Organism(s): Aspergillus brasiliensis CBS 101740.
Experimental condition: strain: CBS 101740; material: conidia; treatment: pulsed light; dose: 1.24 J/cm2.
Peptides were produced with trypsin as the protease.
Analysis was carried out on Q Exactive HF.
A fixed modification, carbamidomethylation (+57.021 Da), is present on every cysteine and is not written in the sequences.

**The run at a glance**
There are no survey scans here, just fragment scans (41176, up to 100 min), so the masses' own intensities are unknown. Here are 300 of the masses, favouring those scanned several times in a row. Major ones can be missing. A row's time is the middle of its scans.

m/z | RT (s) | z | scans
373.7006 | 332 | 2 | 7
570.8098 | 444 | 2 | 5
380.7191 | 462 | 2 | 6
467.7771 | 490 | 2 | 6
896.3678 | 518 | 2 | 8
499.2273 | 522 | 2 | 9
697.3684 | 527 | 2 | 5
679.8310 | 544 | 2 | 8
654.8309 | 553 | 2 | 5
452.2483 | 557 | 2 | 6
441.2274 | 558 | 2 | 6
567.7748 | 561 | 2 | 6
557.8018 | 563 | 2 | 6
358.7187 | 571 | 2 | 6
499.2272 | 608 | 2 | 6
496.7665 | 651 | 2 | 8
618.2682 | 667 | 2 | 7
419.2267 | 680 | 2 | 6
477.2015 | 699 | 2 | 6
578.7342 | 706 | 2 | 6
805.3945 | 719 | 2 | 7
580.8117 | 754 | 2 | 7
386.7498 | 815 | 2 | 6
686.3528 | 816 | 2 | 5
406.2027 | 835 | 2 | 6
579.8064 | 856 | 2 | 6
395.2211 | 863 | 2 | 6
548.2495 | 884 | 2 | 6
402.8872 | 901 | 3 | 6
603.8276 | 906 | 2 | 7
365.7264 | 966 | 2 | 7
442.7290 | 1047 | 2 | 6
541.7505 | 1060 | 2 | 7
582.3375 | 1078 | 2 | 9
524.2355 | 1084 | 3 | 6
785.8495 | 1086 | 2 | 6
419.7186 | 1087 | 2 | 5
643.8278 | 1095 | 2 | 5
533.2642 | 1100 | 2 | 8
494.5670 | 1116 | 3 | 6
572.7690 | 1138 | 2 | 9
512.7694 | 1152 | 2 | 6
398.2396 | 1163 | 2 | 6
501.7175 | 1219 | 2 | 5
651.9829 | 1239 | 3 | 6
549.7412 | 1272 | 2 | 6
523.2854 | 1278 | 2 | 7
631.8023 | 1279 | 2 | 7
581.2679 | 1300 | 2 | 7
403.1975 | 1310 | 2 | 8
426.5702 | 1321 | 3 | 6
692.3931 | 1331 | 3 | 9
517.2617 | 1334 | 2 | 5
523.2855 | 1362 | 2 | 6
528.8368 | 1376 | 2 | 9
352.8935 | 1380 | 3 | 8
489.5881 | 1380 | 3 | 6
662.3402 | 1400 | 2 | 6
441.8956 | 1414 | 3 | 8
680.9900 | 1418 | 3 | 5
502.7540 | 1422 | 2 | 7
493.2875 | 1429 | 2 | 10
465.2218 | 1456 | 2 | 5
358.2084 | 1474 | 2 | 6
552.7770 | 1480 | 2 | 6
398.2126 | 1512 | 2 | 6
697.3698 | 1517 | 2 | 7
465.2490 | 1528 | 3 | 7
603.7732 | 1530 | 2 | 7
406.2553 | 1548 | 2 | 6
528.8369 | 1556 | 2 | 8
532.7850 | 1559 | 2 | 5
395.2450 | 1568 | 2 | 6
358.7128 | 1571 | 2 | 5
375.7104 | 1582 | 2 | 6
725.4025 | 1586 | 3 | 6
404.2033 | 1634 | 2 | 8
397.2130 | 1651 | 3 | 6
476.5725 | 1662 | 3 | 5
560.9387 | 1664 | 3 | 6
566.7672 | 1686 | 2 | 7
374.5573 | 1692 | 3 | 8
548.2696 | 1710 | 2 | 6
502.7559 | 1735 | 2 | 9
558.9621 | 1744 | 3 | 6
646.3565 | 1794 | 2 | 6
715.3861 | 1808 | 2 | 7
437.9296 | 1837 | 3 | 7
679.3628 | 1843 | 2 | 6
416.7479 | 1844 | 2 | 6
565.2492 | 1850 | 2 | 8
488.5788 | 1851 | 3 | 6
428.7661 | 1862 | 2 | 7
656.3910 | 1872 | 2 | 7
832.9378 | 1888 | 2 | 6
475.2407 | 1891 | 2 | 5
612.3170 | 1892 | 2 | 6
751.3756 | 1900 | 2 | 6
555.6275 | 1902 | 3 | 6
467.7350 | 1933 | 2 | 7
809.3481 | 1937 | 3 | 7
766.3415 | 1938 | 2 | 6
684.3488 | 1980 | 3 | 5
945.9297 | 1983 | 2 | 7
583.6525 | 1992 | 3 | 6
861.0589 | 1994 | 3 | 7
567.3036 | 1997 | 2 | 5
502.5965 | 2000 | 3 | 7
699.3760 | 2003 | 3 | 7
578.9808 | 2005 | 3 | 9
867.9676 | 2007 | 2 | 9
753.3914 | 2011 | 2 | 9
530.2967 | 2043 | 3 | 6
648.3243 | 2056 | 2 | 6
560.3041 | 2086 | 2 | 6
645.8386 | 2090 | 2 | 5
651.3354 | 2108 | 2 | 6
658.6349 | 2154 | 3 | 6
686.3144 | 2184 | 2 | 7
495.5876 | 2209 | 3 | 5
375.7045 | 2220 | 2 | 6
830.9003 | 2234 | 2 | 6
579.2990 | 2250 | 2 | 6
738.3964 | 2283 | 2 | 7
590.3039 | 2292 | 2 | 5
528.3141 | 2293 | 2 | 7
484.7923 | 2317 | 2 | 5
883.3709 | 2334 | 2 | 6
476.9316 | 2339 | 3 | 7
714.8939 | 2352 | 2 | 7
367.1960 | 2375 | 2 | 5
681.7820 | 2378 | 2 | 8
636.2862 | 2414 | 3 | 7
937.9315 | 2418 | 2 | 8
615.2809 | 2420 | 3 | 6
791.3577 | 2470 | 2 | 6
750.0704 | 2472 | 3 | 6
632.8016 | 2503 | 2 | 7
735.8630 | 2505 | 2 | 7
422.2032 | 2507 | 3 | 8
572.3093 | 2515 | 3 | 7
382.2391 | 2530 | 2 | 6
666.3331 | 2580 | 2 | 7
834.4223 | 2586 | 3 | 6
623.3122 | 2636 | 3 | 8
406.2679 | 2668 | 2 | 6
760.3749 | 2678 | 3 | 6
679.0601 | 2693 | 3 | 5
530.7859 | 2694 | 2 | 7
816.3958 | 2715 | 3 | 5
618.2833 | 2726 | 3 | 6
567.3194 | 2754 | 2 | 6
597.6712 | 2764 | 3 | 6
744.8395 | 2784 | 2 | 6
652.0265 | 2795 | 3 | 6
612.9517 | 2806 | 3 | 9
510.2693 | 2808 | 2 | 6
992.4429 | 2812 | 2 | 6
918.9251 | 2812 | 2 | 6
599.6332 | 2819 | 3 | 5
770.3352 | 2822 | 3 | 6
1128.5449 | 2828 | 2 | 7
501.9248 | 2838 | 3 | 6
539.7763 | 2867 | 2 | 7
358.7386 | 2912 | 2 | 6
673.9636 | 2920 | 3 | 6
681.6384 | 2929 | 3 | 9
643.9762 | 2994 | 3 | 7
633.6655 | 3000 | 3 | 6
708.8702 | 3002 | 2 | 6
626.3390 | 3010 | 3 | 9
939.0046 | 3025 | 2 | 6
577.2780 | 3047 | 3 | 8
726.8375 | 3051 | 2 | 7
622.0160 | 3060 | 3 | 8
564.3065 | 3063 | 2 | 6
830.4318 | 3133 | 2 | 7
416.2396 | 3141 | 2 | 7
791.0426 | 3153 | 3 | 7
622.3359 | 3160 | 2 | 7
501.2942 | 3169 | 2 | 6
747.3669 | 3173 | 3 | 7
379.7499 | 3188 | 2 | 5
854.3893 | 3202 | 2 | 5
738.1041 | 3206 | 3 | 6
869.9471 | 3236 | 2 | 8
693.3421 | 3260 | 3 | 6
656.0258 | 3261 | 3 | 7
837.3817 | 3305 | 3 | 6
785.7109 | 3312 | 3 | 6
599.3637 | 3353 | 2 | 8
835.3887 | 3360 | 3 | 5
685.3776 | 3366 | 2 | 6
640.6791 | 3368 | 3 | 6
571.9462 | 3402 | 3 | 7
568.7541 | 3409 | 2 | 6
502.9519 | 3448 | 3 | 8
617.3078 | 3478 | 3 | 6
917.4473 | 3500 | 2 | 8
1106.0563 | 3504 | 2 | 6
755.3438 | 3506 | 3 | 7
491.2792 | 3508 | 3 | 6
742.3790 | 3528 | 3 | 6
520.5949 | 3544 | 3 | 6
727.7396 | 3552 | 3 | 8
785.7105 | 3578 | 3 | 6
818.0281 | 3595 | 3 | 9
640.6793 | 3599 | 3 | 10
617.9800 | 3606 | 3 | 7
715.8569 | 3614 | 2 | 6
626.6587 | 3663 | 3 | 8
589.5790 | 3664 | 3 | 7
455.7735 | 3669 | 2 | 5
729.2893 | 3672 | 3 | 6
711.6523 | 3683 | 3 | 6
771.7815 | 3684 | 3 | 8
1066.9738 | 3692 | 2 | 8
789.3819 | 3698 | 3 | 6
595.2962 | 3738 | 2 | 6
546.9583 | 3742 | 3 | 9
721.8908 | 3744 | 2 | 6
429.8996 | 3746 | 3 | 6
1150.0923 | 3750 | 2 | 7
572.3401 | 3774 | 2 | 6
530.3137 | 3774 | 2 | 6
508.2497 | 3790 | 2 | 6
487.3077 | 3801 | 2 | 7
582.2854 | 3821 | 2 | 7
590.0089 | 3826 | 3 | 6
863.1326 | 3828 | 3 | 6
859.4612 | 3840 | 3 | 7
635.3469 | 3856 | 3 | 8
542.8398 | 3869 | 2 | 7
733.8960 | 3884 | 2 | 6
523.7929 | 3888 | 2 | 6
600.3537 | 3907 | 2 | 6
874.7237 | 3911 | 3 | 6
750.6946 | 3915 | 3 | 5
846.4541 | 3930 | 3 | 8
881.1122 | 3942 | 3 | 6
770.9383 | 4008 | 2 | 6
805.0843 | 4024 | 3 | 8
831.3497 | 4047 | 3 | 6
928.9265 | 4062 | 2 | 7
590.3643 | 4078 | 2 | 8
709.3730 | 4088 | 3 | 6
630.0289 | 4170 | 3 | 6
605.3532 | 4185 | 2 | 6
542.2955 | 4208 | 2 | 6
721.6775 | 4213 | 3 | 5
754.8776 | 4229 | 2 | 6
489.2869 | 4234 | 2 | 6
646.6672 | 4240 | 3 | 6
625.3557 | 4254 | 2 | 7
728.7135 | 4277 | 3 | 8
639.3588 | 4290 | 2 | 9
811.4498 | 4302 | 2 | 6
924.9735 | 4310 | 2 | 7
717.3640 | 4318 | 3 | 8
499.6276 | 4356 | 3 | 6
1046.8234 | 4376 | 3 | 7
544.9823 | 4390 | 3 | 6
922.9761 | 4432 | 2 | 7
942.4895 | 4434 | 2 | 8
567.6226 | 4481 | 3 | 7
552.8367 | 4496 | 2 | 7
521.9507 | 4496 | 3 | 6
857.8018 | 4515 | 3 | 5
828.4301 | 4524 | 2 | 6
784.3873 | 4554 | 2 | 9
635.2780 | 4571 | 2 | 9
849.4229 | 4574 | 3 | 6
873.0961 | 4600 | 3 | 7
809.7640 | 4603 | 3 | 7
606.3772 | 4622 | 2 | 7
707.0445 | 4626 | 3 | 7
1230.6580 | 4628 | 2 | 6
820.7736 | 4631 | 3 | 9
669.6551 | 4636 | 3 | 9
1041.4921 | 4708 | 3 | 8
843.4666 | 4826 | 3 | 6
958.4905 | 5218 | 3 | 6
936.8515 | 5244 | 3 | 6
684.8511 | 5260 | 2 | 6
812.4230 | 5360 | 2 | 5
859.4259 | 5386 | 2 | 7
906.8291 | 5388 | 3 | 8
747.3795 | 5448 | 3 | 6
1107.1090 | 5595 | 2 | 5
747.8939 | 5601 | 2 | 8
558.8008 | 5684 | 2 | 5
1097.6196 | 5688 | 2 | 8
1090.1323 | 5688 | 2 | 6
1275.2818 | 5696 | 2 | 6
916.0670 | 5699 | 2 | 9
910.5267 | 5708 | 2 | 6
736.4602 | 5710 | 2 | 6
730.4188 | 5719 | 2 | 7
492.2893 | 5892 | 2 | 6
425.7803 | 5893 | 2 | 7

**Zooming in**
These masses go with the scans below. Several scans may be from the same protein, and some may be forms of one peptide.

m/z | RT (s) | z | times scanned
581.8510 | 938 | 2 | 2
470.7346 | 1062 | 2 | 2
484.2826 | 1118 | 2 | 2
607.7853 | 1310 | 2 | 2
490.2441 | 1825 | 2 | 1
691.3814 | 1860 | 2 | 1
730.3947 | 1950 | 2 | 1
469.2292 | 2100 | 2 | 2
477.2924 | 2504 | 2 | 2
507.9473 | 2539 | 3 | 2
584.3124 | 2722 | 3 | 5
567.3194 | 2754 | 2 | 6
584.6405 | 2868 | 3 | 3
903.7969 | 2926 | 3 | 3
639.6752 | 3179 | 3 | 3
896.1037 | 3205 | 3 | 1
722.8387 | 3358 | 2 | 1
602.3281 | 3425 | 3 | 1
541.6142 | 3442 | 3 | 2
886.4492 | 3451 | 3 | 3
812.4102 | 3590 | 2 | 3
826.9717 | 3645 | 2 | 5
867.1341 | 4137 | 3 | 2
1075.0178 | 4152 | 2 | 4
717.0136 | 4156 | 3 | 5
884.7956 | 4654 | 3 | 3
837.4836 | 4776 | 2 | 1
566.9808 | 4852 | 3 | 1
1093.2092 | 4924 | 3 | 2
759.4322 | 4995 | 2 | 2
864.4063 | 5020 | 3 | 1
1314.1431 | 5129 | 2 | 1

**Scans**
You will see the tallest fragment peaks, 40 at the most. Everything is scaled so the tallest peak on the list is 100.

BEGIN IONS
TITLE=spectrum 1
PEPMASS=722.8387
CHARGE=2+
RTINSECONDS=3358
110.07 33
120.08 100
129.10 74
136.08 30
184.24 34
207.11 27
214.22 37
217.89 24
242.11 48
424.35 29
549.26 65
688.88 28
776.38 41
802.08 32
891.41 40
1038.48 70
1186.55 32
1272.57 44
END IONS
Potential peptides:
  ATSFFDNISSEAR (fairly high, 90%)
Assigned peaks: 549.26 y5+, 776.38 y7+, 891.41 y8+, 1038.48 y9+, 1272.57 y11+, 242.11 b3-H2O+, 120.08 Imm-F

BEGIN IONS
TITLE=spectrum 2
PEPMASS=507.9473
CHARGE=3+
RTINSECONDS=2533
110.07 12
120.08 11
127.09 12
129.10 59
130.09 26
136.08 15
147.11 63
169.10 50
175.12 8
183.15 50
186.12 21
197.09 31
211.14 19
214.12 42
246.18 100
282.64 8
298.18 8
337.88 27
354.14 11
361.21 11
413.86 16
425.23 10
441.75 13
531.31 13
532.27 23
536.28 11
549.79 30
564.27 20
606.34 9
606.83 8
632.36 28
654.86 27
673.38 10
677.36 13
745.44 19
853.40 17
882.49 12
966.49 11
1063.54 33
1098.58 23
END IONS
Potential peptides:
  VNPLSEHLTAVDVK (high, 99%)
Assigned peaks: 147.11 y1+, 246.18 y2+, 361.21 y3+, 531.31 y5+, 632.36 y6+, 745.44 y7+, 882.49 y8+, 441.75 y8++, 1098.58 y10+, 549.79 y10++, 606.34 y11++, 654.86 y12++, 214.12 b2+, 129.10 y1-H2O+, 130.09 y1-NH3+, 197.09 b2-NH3+, 186.12 a2+, 183.15 int(PL-CO), 211.14 int(PL), 298.18 int(PLS), 354.14 int(SEH), 564.27 int(PLSEH), 677.36 int(PLSEHL), 110.07 Imm-H

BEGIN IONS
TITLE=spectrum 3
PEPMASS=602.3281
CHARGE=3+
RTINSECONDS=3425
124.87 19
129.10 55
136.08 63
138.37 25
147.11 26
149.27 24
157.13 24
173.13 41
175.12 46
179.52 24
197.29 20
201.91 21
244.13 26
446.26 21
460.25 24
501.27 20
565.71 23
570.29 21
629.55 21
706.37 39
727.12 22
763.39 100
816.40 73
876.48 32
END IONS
Potential peptides:
  SLDKGSVELLGPYGLEK (fairly high, 90%)
Assigned peaks: 147.11 y1+, 446.26 y4+, 706.37 y6+, 763.39 y7+, 876.48 y8+, 501.27 b5+, 816.40 b8+, 129.10 y1-H2O+, 570.29 b6-H2O+, 173.13 a2+, 244.13 int(DK), 136.08 Imm-Y

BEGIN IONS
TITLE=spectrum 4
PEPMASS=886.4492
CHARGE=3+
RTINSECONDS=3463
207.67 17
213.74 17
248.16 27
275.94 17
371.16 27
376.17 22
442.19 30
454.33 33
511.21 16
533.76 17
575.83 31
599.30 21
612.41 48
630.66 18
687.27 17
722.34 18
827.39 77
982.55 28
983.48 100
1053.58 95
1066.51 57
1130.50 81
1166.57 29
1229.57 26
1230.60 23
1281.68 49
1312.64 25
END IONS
Potential peptides:
  KVIISAPSADAPMFVM[Oxidation]GVNNTSYTK (high, 99%)
Assigned peaks: 248.16 y2+, 599.30 y5+, 827.39 y7+, 983.48 y9+, 1130.50 y10+, 1229.57 y11+, 454.33 b4+, 612.41 b6+, 982.55 b10+, 1053.58 b11+, 575.83 b12++, 1281.68 b13+, 1066.51 y10-CH4SO+, 1312.64 y12-CH4SO+, 371.16 int(PSAD), 376.17 int(PMF), 442.19 int(PSADA)

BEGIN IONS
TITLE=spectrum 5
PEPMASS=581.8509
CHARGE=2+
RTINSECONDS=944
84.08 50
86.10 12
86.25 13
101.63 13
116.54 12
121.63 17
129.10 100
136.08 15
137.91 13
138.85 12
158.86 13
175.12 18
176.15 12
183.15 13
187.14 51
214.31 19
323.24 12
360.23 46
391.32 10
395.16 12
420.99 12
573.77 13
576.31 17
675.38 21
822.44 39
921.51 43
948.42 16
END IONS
Potential peptides: unidentified

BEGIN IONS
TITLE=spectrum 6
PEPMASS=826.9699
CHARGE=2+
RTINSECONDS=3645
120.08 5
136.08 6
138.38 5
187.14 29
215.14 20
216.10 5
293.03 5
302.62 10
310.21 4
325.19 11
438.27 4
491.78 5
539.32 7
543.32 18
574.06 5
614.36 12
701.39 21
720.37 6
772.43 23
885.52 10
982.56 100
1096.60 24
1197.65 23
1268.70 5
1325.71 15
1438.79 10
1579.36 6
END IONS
Potential peptides:
  TILGATNPLASAPGTIR (high, 99%)
Assigned peaks: 543.32 y5+, 614.36 y6+, 701.39 y7+, 772.43 y8+, 885.52 y9+, 982.56 y10+, 491.78 y10++, 1096.60 y11+, 1197.65 y12+, 1268.70 y13+, 1325.71 y14+, 1438.79 y15+, 215.14 b2+, 310.21 b3-H2O+, 438.27 b5-H2O+, 539.32 b6-H2O+, 187.14 a2+, 216.10 int(TN), 325.19 int(NPL)

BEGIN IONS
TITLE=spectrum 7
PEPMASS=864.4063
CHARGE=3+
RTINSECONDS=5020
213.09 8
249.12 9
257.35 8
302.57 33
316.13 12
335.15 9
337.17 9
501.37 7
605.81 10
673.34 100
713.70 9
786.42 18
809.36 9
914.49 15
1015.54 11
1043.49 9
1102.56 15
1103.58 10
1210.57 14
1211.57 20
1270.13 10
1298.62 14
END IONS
Potential peptides:
  CTTFWLPDTFGYSTQIPQICR (fairly high, 90%)
Assigned peaks: 335.15 y2+, 673.34 y5+, 337.17 y5++, 786.42 y6+, 914.49 y7+, 1015.54 y8+, 1102.56 y9+, 809.36 b6+, 213.09 int(PD), 249.12 int(TF)

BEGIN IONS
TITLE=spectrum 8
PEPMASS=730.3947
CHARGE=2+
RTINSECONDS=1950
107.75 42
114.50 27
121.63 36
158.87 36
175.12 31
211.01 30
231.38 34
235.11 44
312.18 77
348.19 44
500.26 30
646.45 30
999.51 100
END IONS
Potential peptides:
  YAILPHAGPLDHR (fairly high, 90%)
Assigned peaks: 175.12 y1+, 312.18 y2+, 999.51 y9+, 500.26 y9++, 235.11 b2+, 348.19 b3+

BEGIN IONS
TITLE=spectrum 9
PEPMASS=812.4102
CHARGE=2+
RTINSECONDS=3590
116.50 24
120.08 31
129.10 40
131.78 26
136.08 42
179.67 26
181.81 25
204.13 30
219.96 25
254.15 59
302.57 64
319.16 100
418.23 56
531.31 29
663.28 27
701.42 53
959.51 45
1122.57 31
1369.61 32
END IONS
Potential peptides:
  GTIETYEEGLIVN[Deamidated]GK (high, 99%)
Assigned peaks: 204.13 y2+, 319.16 y3+, 418.23 y4+, 531.31 y5+, 701.42 y7+, 959.51 y9+, 1122.57 y10+, 129.10 y1-H2O+, 254.15 b3-H2O+, 136.08 Imm-Y

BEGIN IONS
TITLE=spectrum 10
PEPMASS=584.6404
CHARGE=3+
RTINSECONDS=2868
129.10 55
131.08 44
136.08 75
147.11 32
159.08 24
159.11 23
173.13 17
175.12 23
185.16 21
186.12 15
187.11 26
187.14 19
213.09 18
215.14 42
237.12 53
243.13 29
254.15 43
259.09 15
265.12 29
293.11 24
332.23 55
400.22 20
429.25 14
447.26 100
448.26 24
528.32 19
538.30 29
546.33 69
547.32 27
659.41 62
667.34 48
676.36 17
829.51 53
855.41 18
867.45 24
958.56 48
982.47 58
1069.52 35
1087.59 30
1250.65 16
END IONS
Relative to scan 9, the neutral mass is about 128.09 Da heavier. Moved by the same mass: that scan's y2+ to 332.23 (y3+ here), y3+ to 447.26 (y4+ here), y4+ to 546.33 (y5+ here), y5+ to 659.41 (y6+ here), y7+ to 829.51 (y8+ here).
Potential peptides:
  GTIETYEEGLIVN[Deamidated]GKK (high, 99%)
Assigned peaks: 147.11 y1+, 332.23 y3+, 447.26 y4+, 546.33 y5+, 659.41 y6+, 829.51 y8+, 958.56 y9+, 1087.59 y10+, 1250.65 y11+, 676.36 y12++, 159.08 b2+, 129.10 y1-H2O+, 429.25 y4-H2O+, 254.15 b3-H2O+, 131.08 a2+, 186.12 int(GK), 187.14 int(TI-CO), 215.14 int(TI), 237.12 int(TY-CO), 243.13 int(IE), 259.09 int(EE), 265.12 int(TY), 293.11 int(YE), 400.22 int(VN[Deamidated]GK), 136.08 Imm-Y

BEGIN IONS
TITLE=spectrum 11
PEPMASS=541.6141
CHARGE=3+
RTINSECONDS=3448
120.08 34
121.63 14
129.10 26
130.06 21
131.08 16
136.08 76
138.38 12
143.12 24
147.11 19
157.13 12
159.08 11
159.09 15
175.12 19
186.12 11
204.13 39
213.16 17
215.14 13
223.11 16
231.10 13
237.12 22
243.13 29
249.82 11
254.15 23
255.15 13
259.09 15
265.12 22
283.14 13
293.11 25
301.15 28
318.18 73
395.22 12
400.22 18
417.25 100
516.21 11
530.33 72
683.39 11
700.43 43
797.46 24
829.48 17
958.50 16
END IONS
Against scan 9, this peptide measures about 0.99 Da lighter. The peaks in common include that scan's y2+. Moved by the same mass: that scan's y3+ to 318.18, y4+ to 417.25, y5+ to 530.33, y7+ to 700.43.
Potential peptides:
  GTIETYEEGLIVNGK (high, 99%)
Assigned peaks: 147.11 y1+, 204.13 y2+, 318.18 y3+, 417.25 y4+, 530.33 y5+, 700.43 y7+, 829.48 y8+, 159.08 b2+, 129.10 y1-H2O+, 186.12 y2-H2O+, 301.15 y3-NH3+, 400.22 y4-NH3+, 254.15 b3-H2O+, 131.08 a2+, 213.16 int(IV), 215.14 int(TI), 231.10 int(ET), 237.12 int(TY-CO), 243.13 int(IE), 259.09 int(EE), 265.12 int(TY), 293.11 int(YE), 136.08 Imm-Y

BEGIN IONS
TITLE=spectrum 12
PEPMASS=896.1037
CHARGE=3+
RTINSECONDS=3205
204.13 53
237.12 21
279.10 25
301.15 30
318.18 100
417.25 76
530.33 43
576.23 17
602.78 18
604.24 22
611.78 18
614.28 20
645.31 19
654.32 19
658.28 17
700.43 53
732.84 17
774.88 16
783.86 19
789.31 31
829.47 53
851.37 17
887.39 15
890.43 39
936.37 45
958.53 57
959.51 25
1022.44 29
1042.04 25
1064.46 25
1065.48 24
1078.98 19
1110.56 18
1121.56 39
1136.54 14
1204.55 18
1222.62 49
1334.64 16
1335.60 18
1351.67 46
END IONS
Against scan 11, this peptide measures about 1063.47 Da heavier. The peaks in common include scan 11's y2+, y3+, y4+, y5+, y7+ and y8+.
Potential peptides:
  YDSTHGQFKGTIETYEEGLIVNGK (high, 99%)
Assigned peaks: 204.13 y2+, 318.18 y3+, 417.25 y4+, 530.33 y5+, 700.43 y7+, 829.47 y8+, 958.53 y9+, 1121.56 y10+, 1222.62 y11+, 1351.67 y12+, 1042.04 y19++, 1110.56 y20++, 279.10 b2+, 604.24 b5+, 789.31 b7+, 936.37 b8+, 1064.46 b9+, 611.78 b11++, 732.84 b13++, 1022.44 b18++, 1078.98 b19++, 301.15 y3-NH3+, 1334.64 y12-NH3+, 1204.55 b11-H2O+, 602.78 b11-H2O++, 890.43 precursor-NH3+++

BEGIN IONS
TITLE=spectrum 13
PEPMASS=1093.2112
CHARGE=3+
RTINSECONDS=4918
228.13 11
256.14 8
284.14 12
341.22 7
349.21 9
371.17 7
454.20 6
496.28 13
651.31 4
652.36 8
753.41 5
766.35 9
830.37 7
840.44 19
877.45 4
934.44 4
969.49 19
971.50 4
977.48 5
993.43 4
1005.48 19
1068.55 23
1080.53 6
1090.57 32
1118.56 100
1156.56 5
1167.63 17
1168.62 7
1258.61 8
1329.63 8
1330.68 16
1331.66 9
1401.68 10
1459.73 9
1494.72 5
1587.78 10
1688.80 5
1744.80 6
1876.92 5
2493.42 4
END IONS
Potential peptides:
  FFAERDPAAIPWSTTGAEYVVESTGVFTTK (high, 99%)
Assigned peaks: 349.21 y3+, 496.28 y4+, 652.36 y6+, 753.41 y7+, 840.44 y8+, 969.49 y9+, 1068.55 y10+, 1167.63 y11+, 1330.68 y12+, 1459.73 y13+, 1587.78 y15+, 1876.92 y18+, 1080.53 y20++, 766.35 b6+, 934.44 b8+, 1005.48 b9+, 1118.56 b10+, 1401.68 b12+, 977.48 a9+, 1090.57 a10+, 256.14 int(PW-CO), 284.14 int(PW)

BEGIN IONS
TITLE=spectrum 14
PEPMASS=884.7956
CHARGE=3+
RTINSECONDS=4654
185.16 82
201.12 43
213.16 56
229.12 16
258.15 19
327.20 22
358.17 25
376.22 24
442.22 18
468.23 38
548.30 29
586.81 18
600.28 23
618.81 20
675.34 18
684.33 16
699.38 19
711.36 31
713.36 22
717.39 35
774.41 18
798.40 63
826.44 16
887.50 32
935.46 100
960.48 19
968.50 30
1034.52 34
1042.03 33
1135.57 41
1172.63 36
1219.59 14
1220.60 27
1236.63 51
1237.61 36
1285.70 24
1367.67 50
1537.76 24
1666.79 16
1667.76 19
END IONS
Potential peptides:
  VINDKFGIVEGLMTTVHSYTATQK (high, 99%)
Assigned peaks: 376.22 y3+, 548.30 y5+, 711.36 y6+, 798.40 y7+, 935.46 y8+, 468.23 y8++, 1034.52 y9+, 1135.57 y10+, 1236.63 y11+, 618.81 y11++, 1367.67 y12+, 684.33 y12++, 1537.76 y14+, 1666.79 y15+, 968.50 y18++, 1042.03 y19++, 1220.60 y22++, 213.16 b2+, 327.20 b3+, 442.22 b4+, 717.39 b6+, 774.41 b7+, 887.50 b8+, 1172.63 b11+, 586.81 b11++, 1285.70 b12+, 258.15 y2-NH3+, 1219.59 y11-NH3+, 699.38 b6-H2O+, 185.16 a2+, 201.12 int(TV), 229.12 int(VE), 358.17 int(NDK)

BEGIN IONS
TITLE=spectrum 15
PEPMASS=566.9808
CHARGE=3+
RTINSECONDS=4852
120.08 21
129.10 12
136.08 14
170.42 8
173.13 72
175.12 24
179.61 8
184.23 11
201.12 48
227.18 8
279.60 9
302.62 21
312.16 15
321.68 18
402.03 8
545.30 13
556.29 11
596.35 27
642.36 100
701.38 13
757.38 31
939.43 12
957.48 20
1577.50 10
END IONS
Potential peptides:
  SIIDTIVTVDPEQLR (fairly high, 90%)
Assigned peaks: 175.12 y1+, 545.30 y4+, 642.36 y5+, 321.68 y5++, 757.38 y6+, 957.48 y8+, 201.12 b2+, 173.13 a2+, 227.18 int(II), 312.16 int(VDP)

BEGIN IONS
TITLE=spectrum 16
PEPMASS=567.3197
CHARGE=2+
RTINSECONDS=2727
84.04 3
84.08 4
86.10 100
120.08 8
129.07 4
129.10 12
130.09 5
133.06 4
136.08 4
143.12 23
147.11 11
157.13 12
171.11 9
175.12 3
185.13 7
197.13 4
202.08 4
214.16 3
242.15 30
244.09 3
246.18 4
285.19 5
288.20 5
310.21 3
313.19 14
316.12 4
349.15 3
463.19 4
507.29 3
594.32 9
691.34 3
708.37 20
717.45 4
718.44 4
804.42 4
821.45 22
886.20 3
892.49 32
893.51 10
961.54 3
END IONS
Potential peptides:
  AGIALNSNFVK (high, 99%)
Assigned peaks: 147.11 y1+, 246.18 y2+, 507.29 y4+, 594.32 y5+, 708.37 y6+, 821.45 y7+, 892.49 y8+, 129.07 b2+, 242.15 b3+, 313.19 b4+, 129.10 y1-H2O+, 130.09 y1-NH3+, 691.34 y6-NH3+, 214.16 a3+, 285.19 a4+, 143.12 int(GI-CO), 157.13 int(IA-CO), 171.11 int(GI), 185.13 int(IA), 202.08 int(NS), 316.12 int(NSN), 463.19 int(NSNF), 84.08 Imm-K-NH3, 86.10 Imm-L/I, 120.08 Imm-F

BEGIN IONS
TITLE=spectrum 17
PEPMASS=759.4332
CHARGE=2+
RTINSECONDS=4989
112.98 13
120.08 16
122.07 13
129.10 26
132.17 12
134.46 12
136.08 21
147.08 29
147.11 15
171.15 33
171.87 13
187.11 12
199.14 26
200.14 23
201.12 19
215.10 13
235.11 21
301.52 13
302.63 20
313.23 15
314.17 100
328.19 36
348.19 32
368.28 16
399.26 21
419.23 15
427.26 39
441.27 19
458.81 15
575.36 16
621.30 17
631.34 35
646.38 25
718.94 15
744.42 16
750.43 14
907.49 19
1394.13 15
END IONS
Potential peptides:
  VVDLIAYIAKVDAQ (high, 99%)
Assigned peaks: 147.08 y1+, 631.34 y6+, 744.42 y7+, 907.49 y8+, 199.14 b2+, 314.17 b3+, 427.26 b4+, 171.15 a2+, 399.26 a4+, 750.43 precursor-H2O++, 328.19 int(VDL), 348.19 int(IAY), 419.23 int(AYIA), 441.27 int(VDLI), 136.08 Imm-Y

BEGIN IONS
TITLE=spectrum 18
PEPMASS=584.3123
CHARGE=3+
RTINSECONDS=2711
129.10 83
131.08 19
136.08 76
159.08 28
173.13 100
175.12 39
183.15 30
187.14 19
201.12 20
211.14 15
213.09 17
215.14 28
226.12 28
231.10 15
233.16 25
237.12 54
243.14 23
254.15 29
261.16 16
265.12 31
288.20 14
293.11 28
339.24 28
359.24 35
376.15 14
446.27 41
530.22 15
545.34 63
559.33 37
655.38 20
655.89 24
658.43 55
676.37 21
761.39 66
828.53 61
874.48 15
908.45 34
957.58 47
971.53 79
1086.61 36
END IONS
Against scan 10, the neutral mass is about 0.98 Da lighter. Recurring here: that scan's b2+. Shifted by that mass: that scan's y4+ to 446.27, y5+ to 545.34, y6+ to 658.43, y8+ to 828.53, y9+ to 957.58.
Potential peptides:
  GTIETYEEGLIVNGKK (fairly high, 90%)
Assigned peaks: 446.27 y4+, 545.34 y5+, 658.43 y6+, 828.53 y8+, 957.58 y9+, 1086.61 y10+, 159.08 b2+, 129.10 y1-H2O+, 254.15 b3-H2O+, 131.08 a2+, 136.08 Imm-Y

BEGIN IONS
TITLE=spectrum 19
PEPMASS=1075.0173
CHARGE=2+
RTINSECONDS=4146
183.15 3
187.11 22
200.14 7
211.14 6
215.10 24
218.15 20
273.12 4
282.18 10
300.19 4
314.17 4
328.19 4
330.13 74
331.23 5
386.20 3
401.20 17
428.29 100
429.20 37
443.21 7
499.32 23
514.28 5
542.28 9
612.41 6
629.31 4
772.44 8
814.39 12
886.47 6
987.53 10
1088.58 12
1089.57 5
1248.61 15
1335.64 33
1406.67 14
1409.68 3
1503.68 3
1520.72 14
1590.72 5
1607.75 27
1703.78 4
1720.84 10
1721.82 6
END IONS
Potential peptides:
  DVDVLSNASCTTNCLAPLAK (high, 99%)
Assigned peaks: 218.15 y2+, 331.23 y3+, 428.29 y4+, 499.32 y5+, 612.41 y6+, 772.44 y7+, 987.53 y9+, 1088.58 y10+, 1248.61 y11+, 1335.64 y12+, 1406.67 y13+, 1520.72 y14+, 1607.75 y15+, 1720.84 y16+, 215.10 b2+, 330.13 b3+, 429.20 b4+, 542.28 b5+, 629.31 b6+, 814.39 b8+, 200.14 y2-H2O+, 1503.68 y14-NH3+, 1590.72 y15-NH3+, 187.11 a2+, 401.20 a4+, 514.28 a5+, 183.15 int(PL-CO), 211.14 int(PL), 273.12 int(SNA), 282.18 int(LAP), 300.19 int(VLS), 314.17 int(VDV), 328.19 int(DVL), 386.20 int(LSNA)

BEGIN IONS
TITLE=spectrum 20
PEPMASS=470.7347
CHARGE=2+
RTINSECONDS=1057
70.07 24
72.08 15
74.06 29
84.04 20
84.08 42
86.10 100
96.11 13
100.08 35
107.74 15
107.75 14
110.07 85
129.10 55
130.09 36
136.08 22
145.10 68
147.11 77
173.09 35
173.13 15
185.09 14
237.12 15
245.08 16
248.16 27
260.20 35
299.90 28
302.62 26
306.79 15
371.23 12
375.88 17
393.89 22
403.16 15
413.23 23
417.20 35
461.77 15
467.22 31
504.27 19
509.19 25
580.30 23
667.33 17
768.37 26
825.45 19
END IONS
Potential peptides:
  ATTYDEIK (high, 99%)
Assigned peaks: 147.11 y1+, 260.20 y2+, 504.27 y4+, 667.33 y5+, 768.37 y6+, 173.09 b2+, 129.10 y1-H2O+, 130.09 y1-NH3+, 371.23 y3-H2O+, 145.10 a2+, 509.19 int(TYDE), 74.06 Imm-T, 84.04 Imm-E-H2O, 84.08 Imm-K-NH3, 86.10 Imm-L/I, 136.08 Imm-Y

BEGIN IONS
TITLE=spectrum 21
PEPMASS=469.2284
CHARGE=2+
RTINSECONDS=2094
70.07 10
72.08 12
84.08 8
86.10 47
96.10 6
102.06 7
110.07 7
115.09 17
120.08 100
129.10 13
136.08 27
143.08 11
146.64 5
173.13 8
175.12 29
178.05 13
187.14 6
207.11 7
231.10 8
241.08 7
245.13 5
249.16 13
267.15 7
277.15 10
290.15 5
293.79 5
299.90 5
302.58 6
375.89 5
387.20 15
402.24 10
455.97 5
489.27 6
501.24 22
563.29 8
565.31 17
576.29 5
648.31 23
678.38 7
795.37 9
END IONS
Potential peptides:
  AAFFNPDR (high, 99%)
Assigned peaks: 175.12 y1+, 387.20 y3+, 501.24 y4+, 795.37 y6+, 143.08 b2+, 290.15 b3+, 648.31 b6+, 115.09 a2+, 70.07 Imm-P, 120.08 Imm-F

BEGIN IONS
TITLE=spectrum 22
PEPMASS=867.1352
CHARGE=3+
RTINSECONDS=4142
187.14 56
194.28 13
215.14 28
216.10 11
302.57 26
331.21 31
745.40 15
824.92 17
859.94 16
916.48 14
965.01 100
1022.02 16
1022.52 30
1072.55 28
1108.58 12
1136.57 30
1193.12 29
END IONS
Potential peptides:
  TILGATNPLASAPGTIRGDYAIDVGR (fairly high, 90%)
Assigned peaks: 331.21 y3+, 745.40 y14++, 859.94 y17++, 916.48 y18++, 965.01 y19++, 1022.02 y20++, 1072.55 y21++, 1136.57 y23++, 1193.12 y24++, 215.14 b2+, 187.14 a2+, 216.10 int(TN), 1022.52 y20++ 13C

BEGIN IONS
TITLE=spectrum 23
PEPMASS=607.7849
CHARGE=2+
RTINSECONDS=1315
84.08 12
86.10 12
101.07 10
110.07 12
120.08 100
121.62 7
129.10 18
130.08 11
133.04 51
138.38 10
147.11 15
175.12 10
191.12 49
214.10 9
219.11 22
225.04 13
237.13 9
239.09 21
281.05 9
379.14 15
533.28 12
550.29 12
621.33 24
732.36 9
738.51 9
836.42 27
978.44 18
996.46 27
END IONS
Potential peptides:
  FACSQAQQFK (high, 99%)
Assigned peaks: 147.11 y1+, 550.29 y4+, 621.33 y5+, 836.42 y7+, 996.46 y8+, 219.11 b2+, 379.14 b3+, 129.10 y1-H2O+, 130.08 y1-NH3+, 732.36 y6-NH3+, 978.44 y8-H2O+, 191.12 a2+, 84.08 Imm-K-NH3, 101.07 Imm-Q, 120.08 Imm-F, 133.04 Imm-C(cam)

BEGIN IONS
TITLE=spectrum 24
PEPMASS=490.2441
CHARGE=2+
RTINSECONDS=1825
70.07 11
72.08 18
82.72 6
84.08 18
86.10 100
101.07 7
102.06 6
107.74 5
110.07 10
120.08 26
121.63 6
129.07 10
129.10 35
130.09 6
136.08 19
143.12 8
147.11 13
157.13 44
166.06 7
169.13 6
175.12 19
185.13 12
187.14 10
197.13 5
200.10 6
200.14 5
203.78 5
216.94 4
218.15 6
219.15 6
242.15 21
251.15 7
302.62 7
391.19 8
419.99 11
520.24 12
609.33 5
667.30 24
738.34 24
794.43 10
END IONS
Potential peptides:
  AGLAFESER (high, 99%)
Assigned peaks: 175.12 y1+, 391.19 y3+, 520.24 y4+, 667.30 y5+, 738.34 y6+, 129.07 b2+, 242.15 b3+, 101.07 a2+, 157.13 int(LA-CO), 185.13 int(LA), 86.10 Imm-L/I, 102.06 Imm-E, 120.08 Imm-F

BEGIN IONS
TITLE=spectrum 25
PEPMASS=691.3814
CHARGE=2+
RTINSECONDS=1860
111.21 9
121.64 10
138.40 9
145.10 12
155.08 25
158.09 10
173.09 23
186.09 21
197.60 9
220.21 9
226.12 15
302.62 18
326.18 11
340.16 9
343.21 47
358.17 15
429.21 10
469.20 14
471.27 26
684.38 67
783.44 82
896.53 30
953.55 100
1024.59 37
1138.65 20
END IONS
Potential peptides:
  ATANAGLVNVQPAR (high, 99%)
Assigned peaks: 343.21 y3+, 471.27 y4+, 684.38 y6+, 783.44 y7+, 896.53 y8+, 953.55 y9+, 1024.59 y10+, 1138.65 y11+, 173.09 b2+, 358.17 b4+, 429.21 b5+, 158.09 y1-NH3+, 326.18 y3-NH3+, 155.08 b2-H2O+, 226.12 b3-H2O+, 340.16 b4-H2O+, 469.20 b6-NH3+, 145.10 a2+, 186.09 int(AN)

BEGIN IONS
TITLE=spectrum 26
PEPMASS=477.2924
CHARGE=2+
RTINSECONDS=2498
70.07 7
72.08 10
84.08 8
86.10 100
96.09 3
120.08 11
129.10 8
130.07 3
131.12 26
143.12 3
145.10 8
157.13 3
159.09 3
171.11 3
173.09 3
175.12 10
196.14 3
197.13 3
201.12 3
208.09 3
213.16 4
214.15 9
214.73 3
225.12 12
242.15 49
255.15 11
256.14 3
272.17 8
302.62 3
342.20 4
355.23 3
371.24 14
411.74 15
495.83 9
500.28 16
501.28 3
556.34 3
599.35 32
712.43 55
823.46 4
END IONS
Potential peptides:
  IQIVEVPR (high, 99%)
Assigned peaks: 175.12 y1+, 272.17 y2+, 371.24 y3+, 500.28 y4+, 599.35 y5+, 712.43 y6+, 242.15 b2+, 355.23 b3+, 255.15 y2-NH3+, 823.46 y7-NH3+, 411.74 y7-H2O++, 225.12 b2-NH3+, 214.15 a2+, 197.13 int(VP), 213.16 int(IV), 342.20 int(IVE), 70.07 Imm-P, 72.08 Imm-V, 86.10 Imm-L/I

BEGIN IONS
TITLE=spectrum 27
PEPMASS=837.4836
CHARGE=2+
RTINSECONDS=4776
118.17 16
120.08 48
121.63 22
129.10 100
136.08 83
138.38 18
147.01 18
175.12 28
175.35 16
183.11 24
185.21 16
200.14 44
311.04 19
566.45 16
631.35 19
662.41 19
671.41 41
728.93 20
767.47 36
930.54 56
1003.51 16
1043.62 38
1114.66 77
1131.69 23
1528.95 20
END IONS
Potential peptides:
  RVVDLIAYIAKVDAQ (fairly high, 90%)
Assigned peaks: 631.35 y6+, 767.47 b7+, 930.54 b8+, 1043.62 b9+, 1114.66 b10+, 671.41 b12++, 728.93 b13++, 662.41 b12-H2O++, 200.14 int(AK), 136.08 Imm-Y

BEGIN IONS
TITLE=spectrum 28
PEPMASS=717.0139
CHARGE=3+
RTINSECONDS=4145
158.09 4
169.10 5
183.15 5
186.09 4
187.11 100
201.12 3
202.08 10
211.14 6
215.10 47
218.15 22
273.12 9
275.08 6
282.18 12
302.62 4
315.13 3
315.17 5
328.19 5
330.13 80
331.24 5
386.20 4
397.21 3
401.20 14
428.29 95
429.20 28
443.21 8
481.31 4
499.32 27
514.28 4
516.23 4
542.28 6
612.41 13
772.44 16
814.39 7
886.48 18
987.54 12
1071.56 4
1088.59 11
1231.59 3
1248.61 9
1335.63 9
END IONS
Same neutral mass as scan 19, at another charge and at about the same time. The peaks in common include that scan's y4+, y5+, y6+, y7+, y9+, y10+, y11+ and y12+.
Potential peptides:
  DVDVLSNASCTTNCLAPLAK (high, 99%)
Assigned peaks: 218.15 y2+, 331.24 y3+, 428.29 y4+, 499.32 y5+, 612.41 y6+, 772.44 y7+, 886.48 y8+, 987.54 y9+, 1088.59 y10+, 1248.61 y11+, 1335.63 y12+, 215.10 b2+, 330.13 b3+, 429.20 b4+, 542.28 b5+, 814.39 b8+, 201.12 y2-NH3+, 1071.56 y10-NH3+, 1231.59 y11-NH3+, 187.11 a2+, 401.20 a4+, 514.28 a5+, 158.09 int(NA-CO), 169.10 int(AP), 183.15 int(PL-CO), 186.09 int(NA), 202.08 int(SN), 211.14 int(PL), 273.12 int(SNA), 275.08 int(NC), 282.18 int(LAP), 315.17 int(LSN), 328.19 int(DVL), 386.20 int(LSNA)

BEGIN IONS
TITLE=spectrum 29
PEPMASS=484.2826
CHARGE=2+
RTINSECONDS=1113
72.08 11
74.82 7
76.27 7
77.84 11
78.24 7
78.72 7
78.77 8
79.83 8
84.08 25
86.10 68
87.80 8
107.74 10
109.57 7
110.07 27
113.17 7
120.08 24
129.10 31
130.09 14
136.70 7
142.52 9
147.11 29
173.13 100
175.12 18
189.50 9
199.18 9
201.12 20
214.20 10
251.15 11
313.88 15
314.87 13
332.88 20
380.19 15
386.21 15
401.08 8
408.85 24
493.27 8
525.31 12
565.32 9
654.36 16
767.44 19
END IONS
Potential peptides:
  SLIEHIQK (fairly high, 95%)
Assigned peaks: 147.11 y1+, 525.31 y4+, 654.36 y5+, 767.44 y6+, 201.12 b2+, 129.10 y1-H2O+, 130.09 y1-NH3+, 173.13 a2+, 251.15 int(HI), 380.19 int(IEH), 84.08 Imm-K-NH3, 86.10 Imm-L/I, 110.07 Imm-H

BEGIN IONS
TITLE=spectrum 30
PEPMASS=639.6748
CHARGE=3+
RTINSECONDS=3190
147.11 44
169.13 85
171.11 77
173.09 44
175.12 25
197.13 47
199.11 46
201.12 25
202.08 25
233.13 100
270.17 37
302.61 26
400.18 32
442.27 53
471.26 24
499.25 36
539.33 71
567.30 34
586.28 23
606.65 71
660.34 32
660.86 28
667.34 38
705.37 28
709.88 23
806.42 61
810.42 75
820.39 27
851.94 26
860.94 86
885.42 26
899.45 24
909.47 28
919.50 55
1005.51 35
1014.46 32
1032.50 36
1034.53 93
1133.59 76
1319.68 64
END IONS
Potential peptides:
  VPTSNVSVVDLTCRLEK (high, 99%)
Assigned peaks: 147.11 y1+, 705.37 y5+, 806.42 y6+, 919.50 y7+, 1034.53 y8+, 1133.59 y9+, 567.30 y9++, 1319.68 y11+, 660.34 y11++, 709.88 y12++, 810.42 y14++, 860.94 y15++, 909.47 y16++, 606.65 y16+++, 197.13 b2+, 499.25 b5+, 851.94 y15-H2O++, 667.34 b7-H2O+, 169.13 a2+, 471.26 a5+, 171.11 int(PT-CO), 199.11 int(PT), 202.08 int(SN), 400.18 int(PTSN)

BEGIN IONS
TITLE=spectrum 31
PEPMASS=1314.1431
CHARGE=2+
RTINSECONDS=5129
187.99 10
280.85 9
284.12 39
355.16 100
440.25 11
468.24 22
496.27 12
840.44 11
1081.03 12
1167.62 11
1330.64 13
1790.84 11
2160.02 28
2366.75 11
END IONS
Relative to scan 13, the neutral mass is about 650.34 Da lighter. The peaks in common include that scan's y4+, y8+ and y11+.
Potential peptides:
  DPAAIPWSTTGAEYVVESTGVFTTK (fairly high, 90%)
Assigned peaks: 496.27 y4+, 840.44 y8+, 1167.62 y11+, 2160.02 y20+, 284.12 b3+, 355.16 b4+, 468.24 b5+, 440.25 a5+

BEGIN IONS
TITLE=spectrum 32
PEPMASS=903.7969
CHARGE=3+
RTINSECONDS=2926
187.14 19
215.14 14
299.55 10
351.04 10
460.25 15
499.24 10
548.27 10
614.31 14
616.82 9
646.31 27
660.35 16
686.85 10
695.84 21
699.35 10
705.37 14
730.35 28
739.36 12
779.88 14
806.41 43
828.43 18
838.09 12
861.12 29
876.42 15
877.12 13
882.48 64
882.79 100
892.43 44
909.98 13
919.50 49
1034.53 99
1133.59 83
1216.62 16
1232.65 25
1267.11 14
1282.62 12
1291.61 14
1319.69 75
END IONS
Against scan 30, this peptide measures about 792.37 Da heavier. Recurring here: scan 30's y5+, y6+, y7+, y8+, y9+, y11+ and y11++. Shifted by that mass: that scan's b5+ to 1291.61 (b12+ here).
Potential peptides:
  LTGM[Oxidation]AM[Oxidation]RVPTSNVSVVDLTCRLEK (fairly high, 90%)
Assigned peaks: 705.37 y5+, 806.41 y6+, 919.50 y7+, 460.25 y7++, 1034.53 y8+, 1133.59 y9+, 1232.65 y10+, 616.82 y10++, 1319.69 y11+, 660.35 y11++, 215.14 b2+, 892.43 b8+, 1291.61 b12+, 646.31 b12++, 695.84 b13++, 739.36 b14++, 828.43 b8-CH4SO+, 730.35 b14-H2O++, 779.88 b15-H2O++, 187.14 a2+

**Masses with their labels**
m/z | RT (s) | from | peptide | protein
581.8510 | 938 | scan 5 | no label | -
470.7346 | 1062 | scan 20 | ATTYDEIK | Glyceraldehyde-3-phosphate dehydrogenase (A0A1L9UKG1)
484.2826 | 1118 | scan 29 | SLIEHIQK | Ribosomal protein L19 (A0A1L9U7C4)
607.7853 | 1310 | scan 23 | FACSQAQQFK | Alpha-mannosidase (A0A1L9UVH3)
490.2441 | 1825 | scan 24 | AGLAFESER | 6-phosphogluconate dehydrogenase NADP-binding domain-containing protein (A0A1L9UEX3)
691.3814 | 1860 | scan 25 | ATANAGLVNVQPAR | Band 7 domain-containing protein (A0A1L9UWD1)
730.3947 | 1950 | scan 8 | YAILPHAGPLDHR | Alpha-mannosidase (A0A1L9UVH3)
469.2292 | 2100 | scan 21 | AAFFNPDR | UV excision repair protein RAD23 (A0A1L9UAL6)
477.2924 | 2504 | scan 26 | IQIVEVPR | Band 7 domain-containing protein (A0A1L9UWD1)
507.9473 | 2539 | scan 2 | VNPLSEHLTAVDVK | Band 7 domain-containing protein (A0A1L9UWD1)
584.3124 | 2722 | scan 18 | GTIETYEEGLIVNGKK | Glyceraldehyde-3-phosphate dehydrogenase (A0A1L9UKG1)
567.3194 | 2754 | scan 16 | AGIALNSNFVK | Glyceraldehyde-3-phosphate dehydrogenase (A0A1L9UKG1)
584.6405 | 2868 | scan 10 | GTIETYEEGLIVN[Deamidated]GKK | Glyceraldehyde-3-phosphate dehydrogenase (A0A1L9UKG1)
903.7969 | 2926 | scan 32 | LTGM[Oxidation]AM[Oxidation]RVPTSNVSVVDLTCRLEK | Glyceraldehyde-3-phosphate dehydrogenase (A0A1L9UKG1)
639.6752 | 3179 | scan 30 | VPTSNVSVVDLTCRLEK | Glyceraldehyde-3-phosphate dehydrogenase (A0A1L9UKG1)
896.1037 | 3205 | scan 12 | YDSTHGQFKGTIETYEEGLIVNGK | Glyceraldehyde-3-phosphate dehydrogenase (A0A1L9UKG1)
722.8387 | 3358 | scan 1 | ATSFFDNISSEAR | FFD box profile domain-containing protein (A0A1L9UPZ4)
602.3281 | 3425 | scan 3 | SLDKGSVELLGPYGLEK | NADH-ubiquinone oxidoreductase chain 5 (A0A1L9U199)
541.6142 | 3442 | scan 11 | GTIETYEEGLIVNGK | Glyceraldehyde-3-phosphate dehydrogenase (A0A1L9UKG1)
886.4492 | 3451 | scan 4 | KVIISAPSADAPMFVM[Oxidation]GVNNTSYTK | Glyceraldehyde-3-phosphate dehydrogenase (A0A1L9UKG1)
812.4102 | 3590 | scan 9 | GTIETYEEGLIVN[Deamidated]GK | Glyceraldehyde-3-phosphate dehydrogenase (A0A1L9UKG1)
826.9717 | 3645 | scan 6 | TILGATNPLASAPGTIR | Nucleoside diphosphate kinase (A0A1L9UCF2)
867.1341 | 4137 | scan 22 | TILGATNPLASAPGTIRGDYAIDVGR | Nucleoside diphosphate kinase (A0A1L9UCF2)
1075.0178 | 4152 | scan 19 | DVDVLSNASCTTNCLAPLAK | Glyceraldehyde-3-phosphate dehydrogenase (A0A1L9UKG1)
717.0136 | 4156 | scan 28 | DVDVLSNASCTTNCLAPLAK | Glyceraldehyde-3-phosphate dehydrogenase (A0A1L9UKG1)
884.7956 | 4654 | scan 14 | VINDKFGIVEGLMTTVHSYTATQK | Glyceraldehyde-3-phosphate dehydrogenase (A0A1L9UKG1)
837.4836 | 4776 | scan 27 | RVVDLIAYIAKVDAQ | Glyceraldehyde-3-phosphate dehydrogenase (A0A1L9UKG1)
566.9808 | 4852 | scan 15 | SIIDTIVTVDPEQLR | 6-phosphogluconate dehydrogenase NADP-binding domain-containing protein (A0A1L9UEX3)
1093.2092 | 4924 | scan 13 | FFAERDPAAIPWSTTGAEYVVESTGVFTTK | Glyceraldehyde-3-phosphate dehydrogenase (A0A1L9UKG1)
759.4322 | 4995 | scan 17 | VVDLIAYIAKVDAQ | Glyceraldehyde-3-phosphate dehydrogenase (A0A1L9UKG1)
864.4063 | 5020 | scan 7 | CTTFWLPDTFGYSTQIPQICR | Alpha-mannosidase (A0A1L9UVH3)
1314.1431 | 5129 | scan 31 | DPAAIPWSTTGAEYVVESTGVFTTK | Glyceraldehyde-3-phosphate dehydrogenase (A0A1L9UKG1)

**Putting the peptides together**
- Scans 2, 25 and 26: 3 peptides of Band 7 domain-containing protein (ASPBRDRAFT_26418, A0A1L9UWD1). These scans cover residues 24-37 and 117-138 of its 345 residues.
- Scans 4, 9, 10, 11, 12, 13, 14, 16, 17, 18, 19, 20, 27, 28, 30, 31 and 32: 14 peptides of Glyceraldehyde-3-phosphate dehydrogenase (ASPBRDRAFT_196232, A0A1L9UKG1). These scans cover residues 48-72, 75-104, 117-185, 227-258, 298-308 and 322-336 of its 336 residues.
- Scans 6 and 22: 2 peptides of Nucleoside diphosphate kinase (ASPBRDRAFT_57053, A0A1L9UCF2). These scans cover residues 88-113 of its 153 residues.
- Scans 7, 8 and 23: 3 peptides of Alpha-mannosidase (ASPBRDRAFT_115517, A0A1L9UVH3). These scans cover residues 326-335, 396-416 and 947-959 of its 1089 residues.
- Scans 15 and 24: 2 peptides of 6-phosphogluconate dehydrogenase NADP-binding domain-containing protein (ASPBRDRAFT_45500, A0A1L9UEX3). These scans cover residues 63-77 and 288-296 of its 309 residues.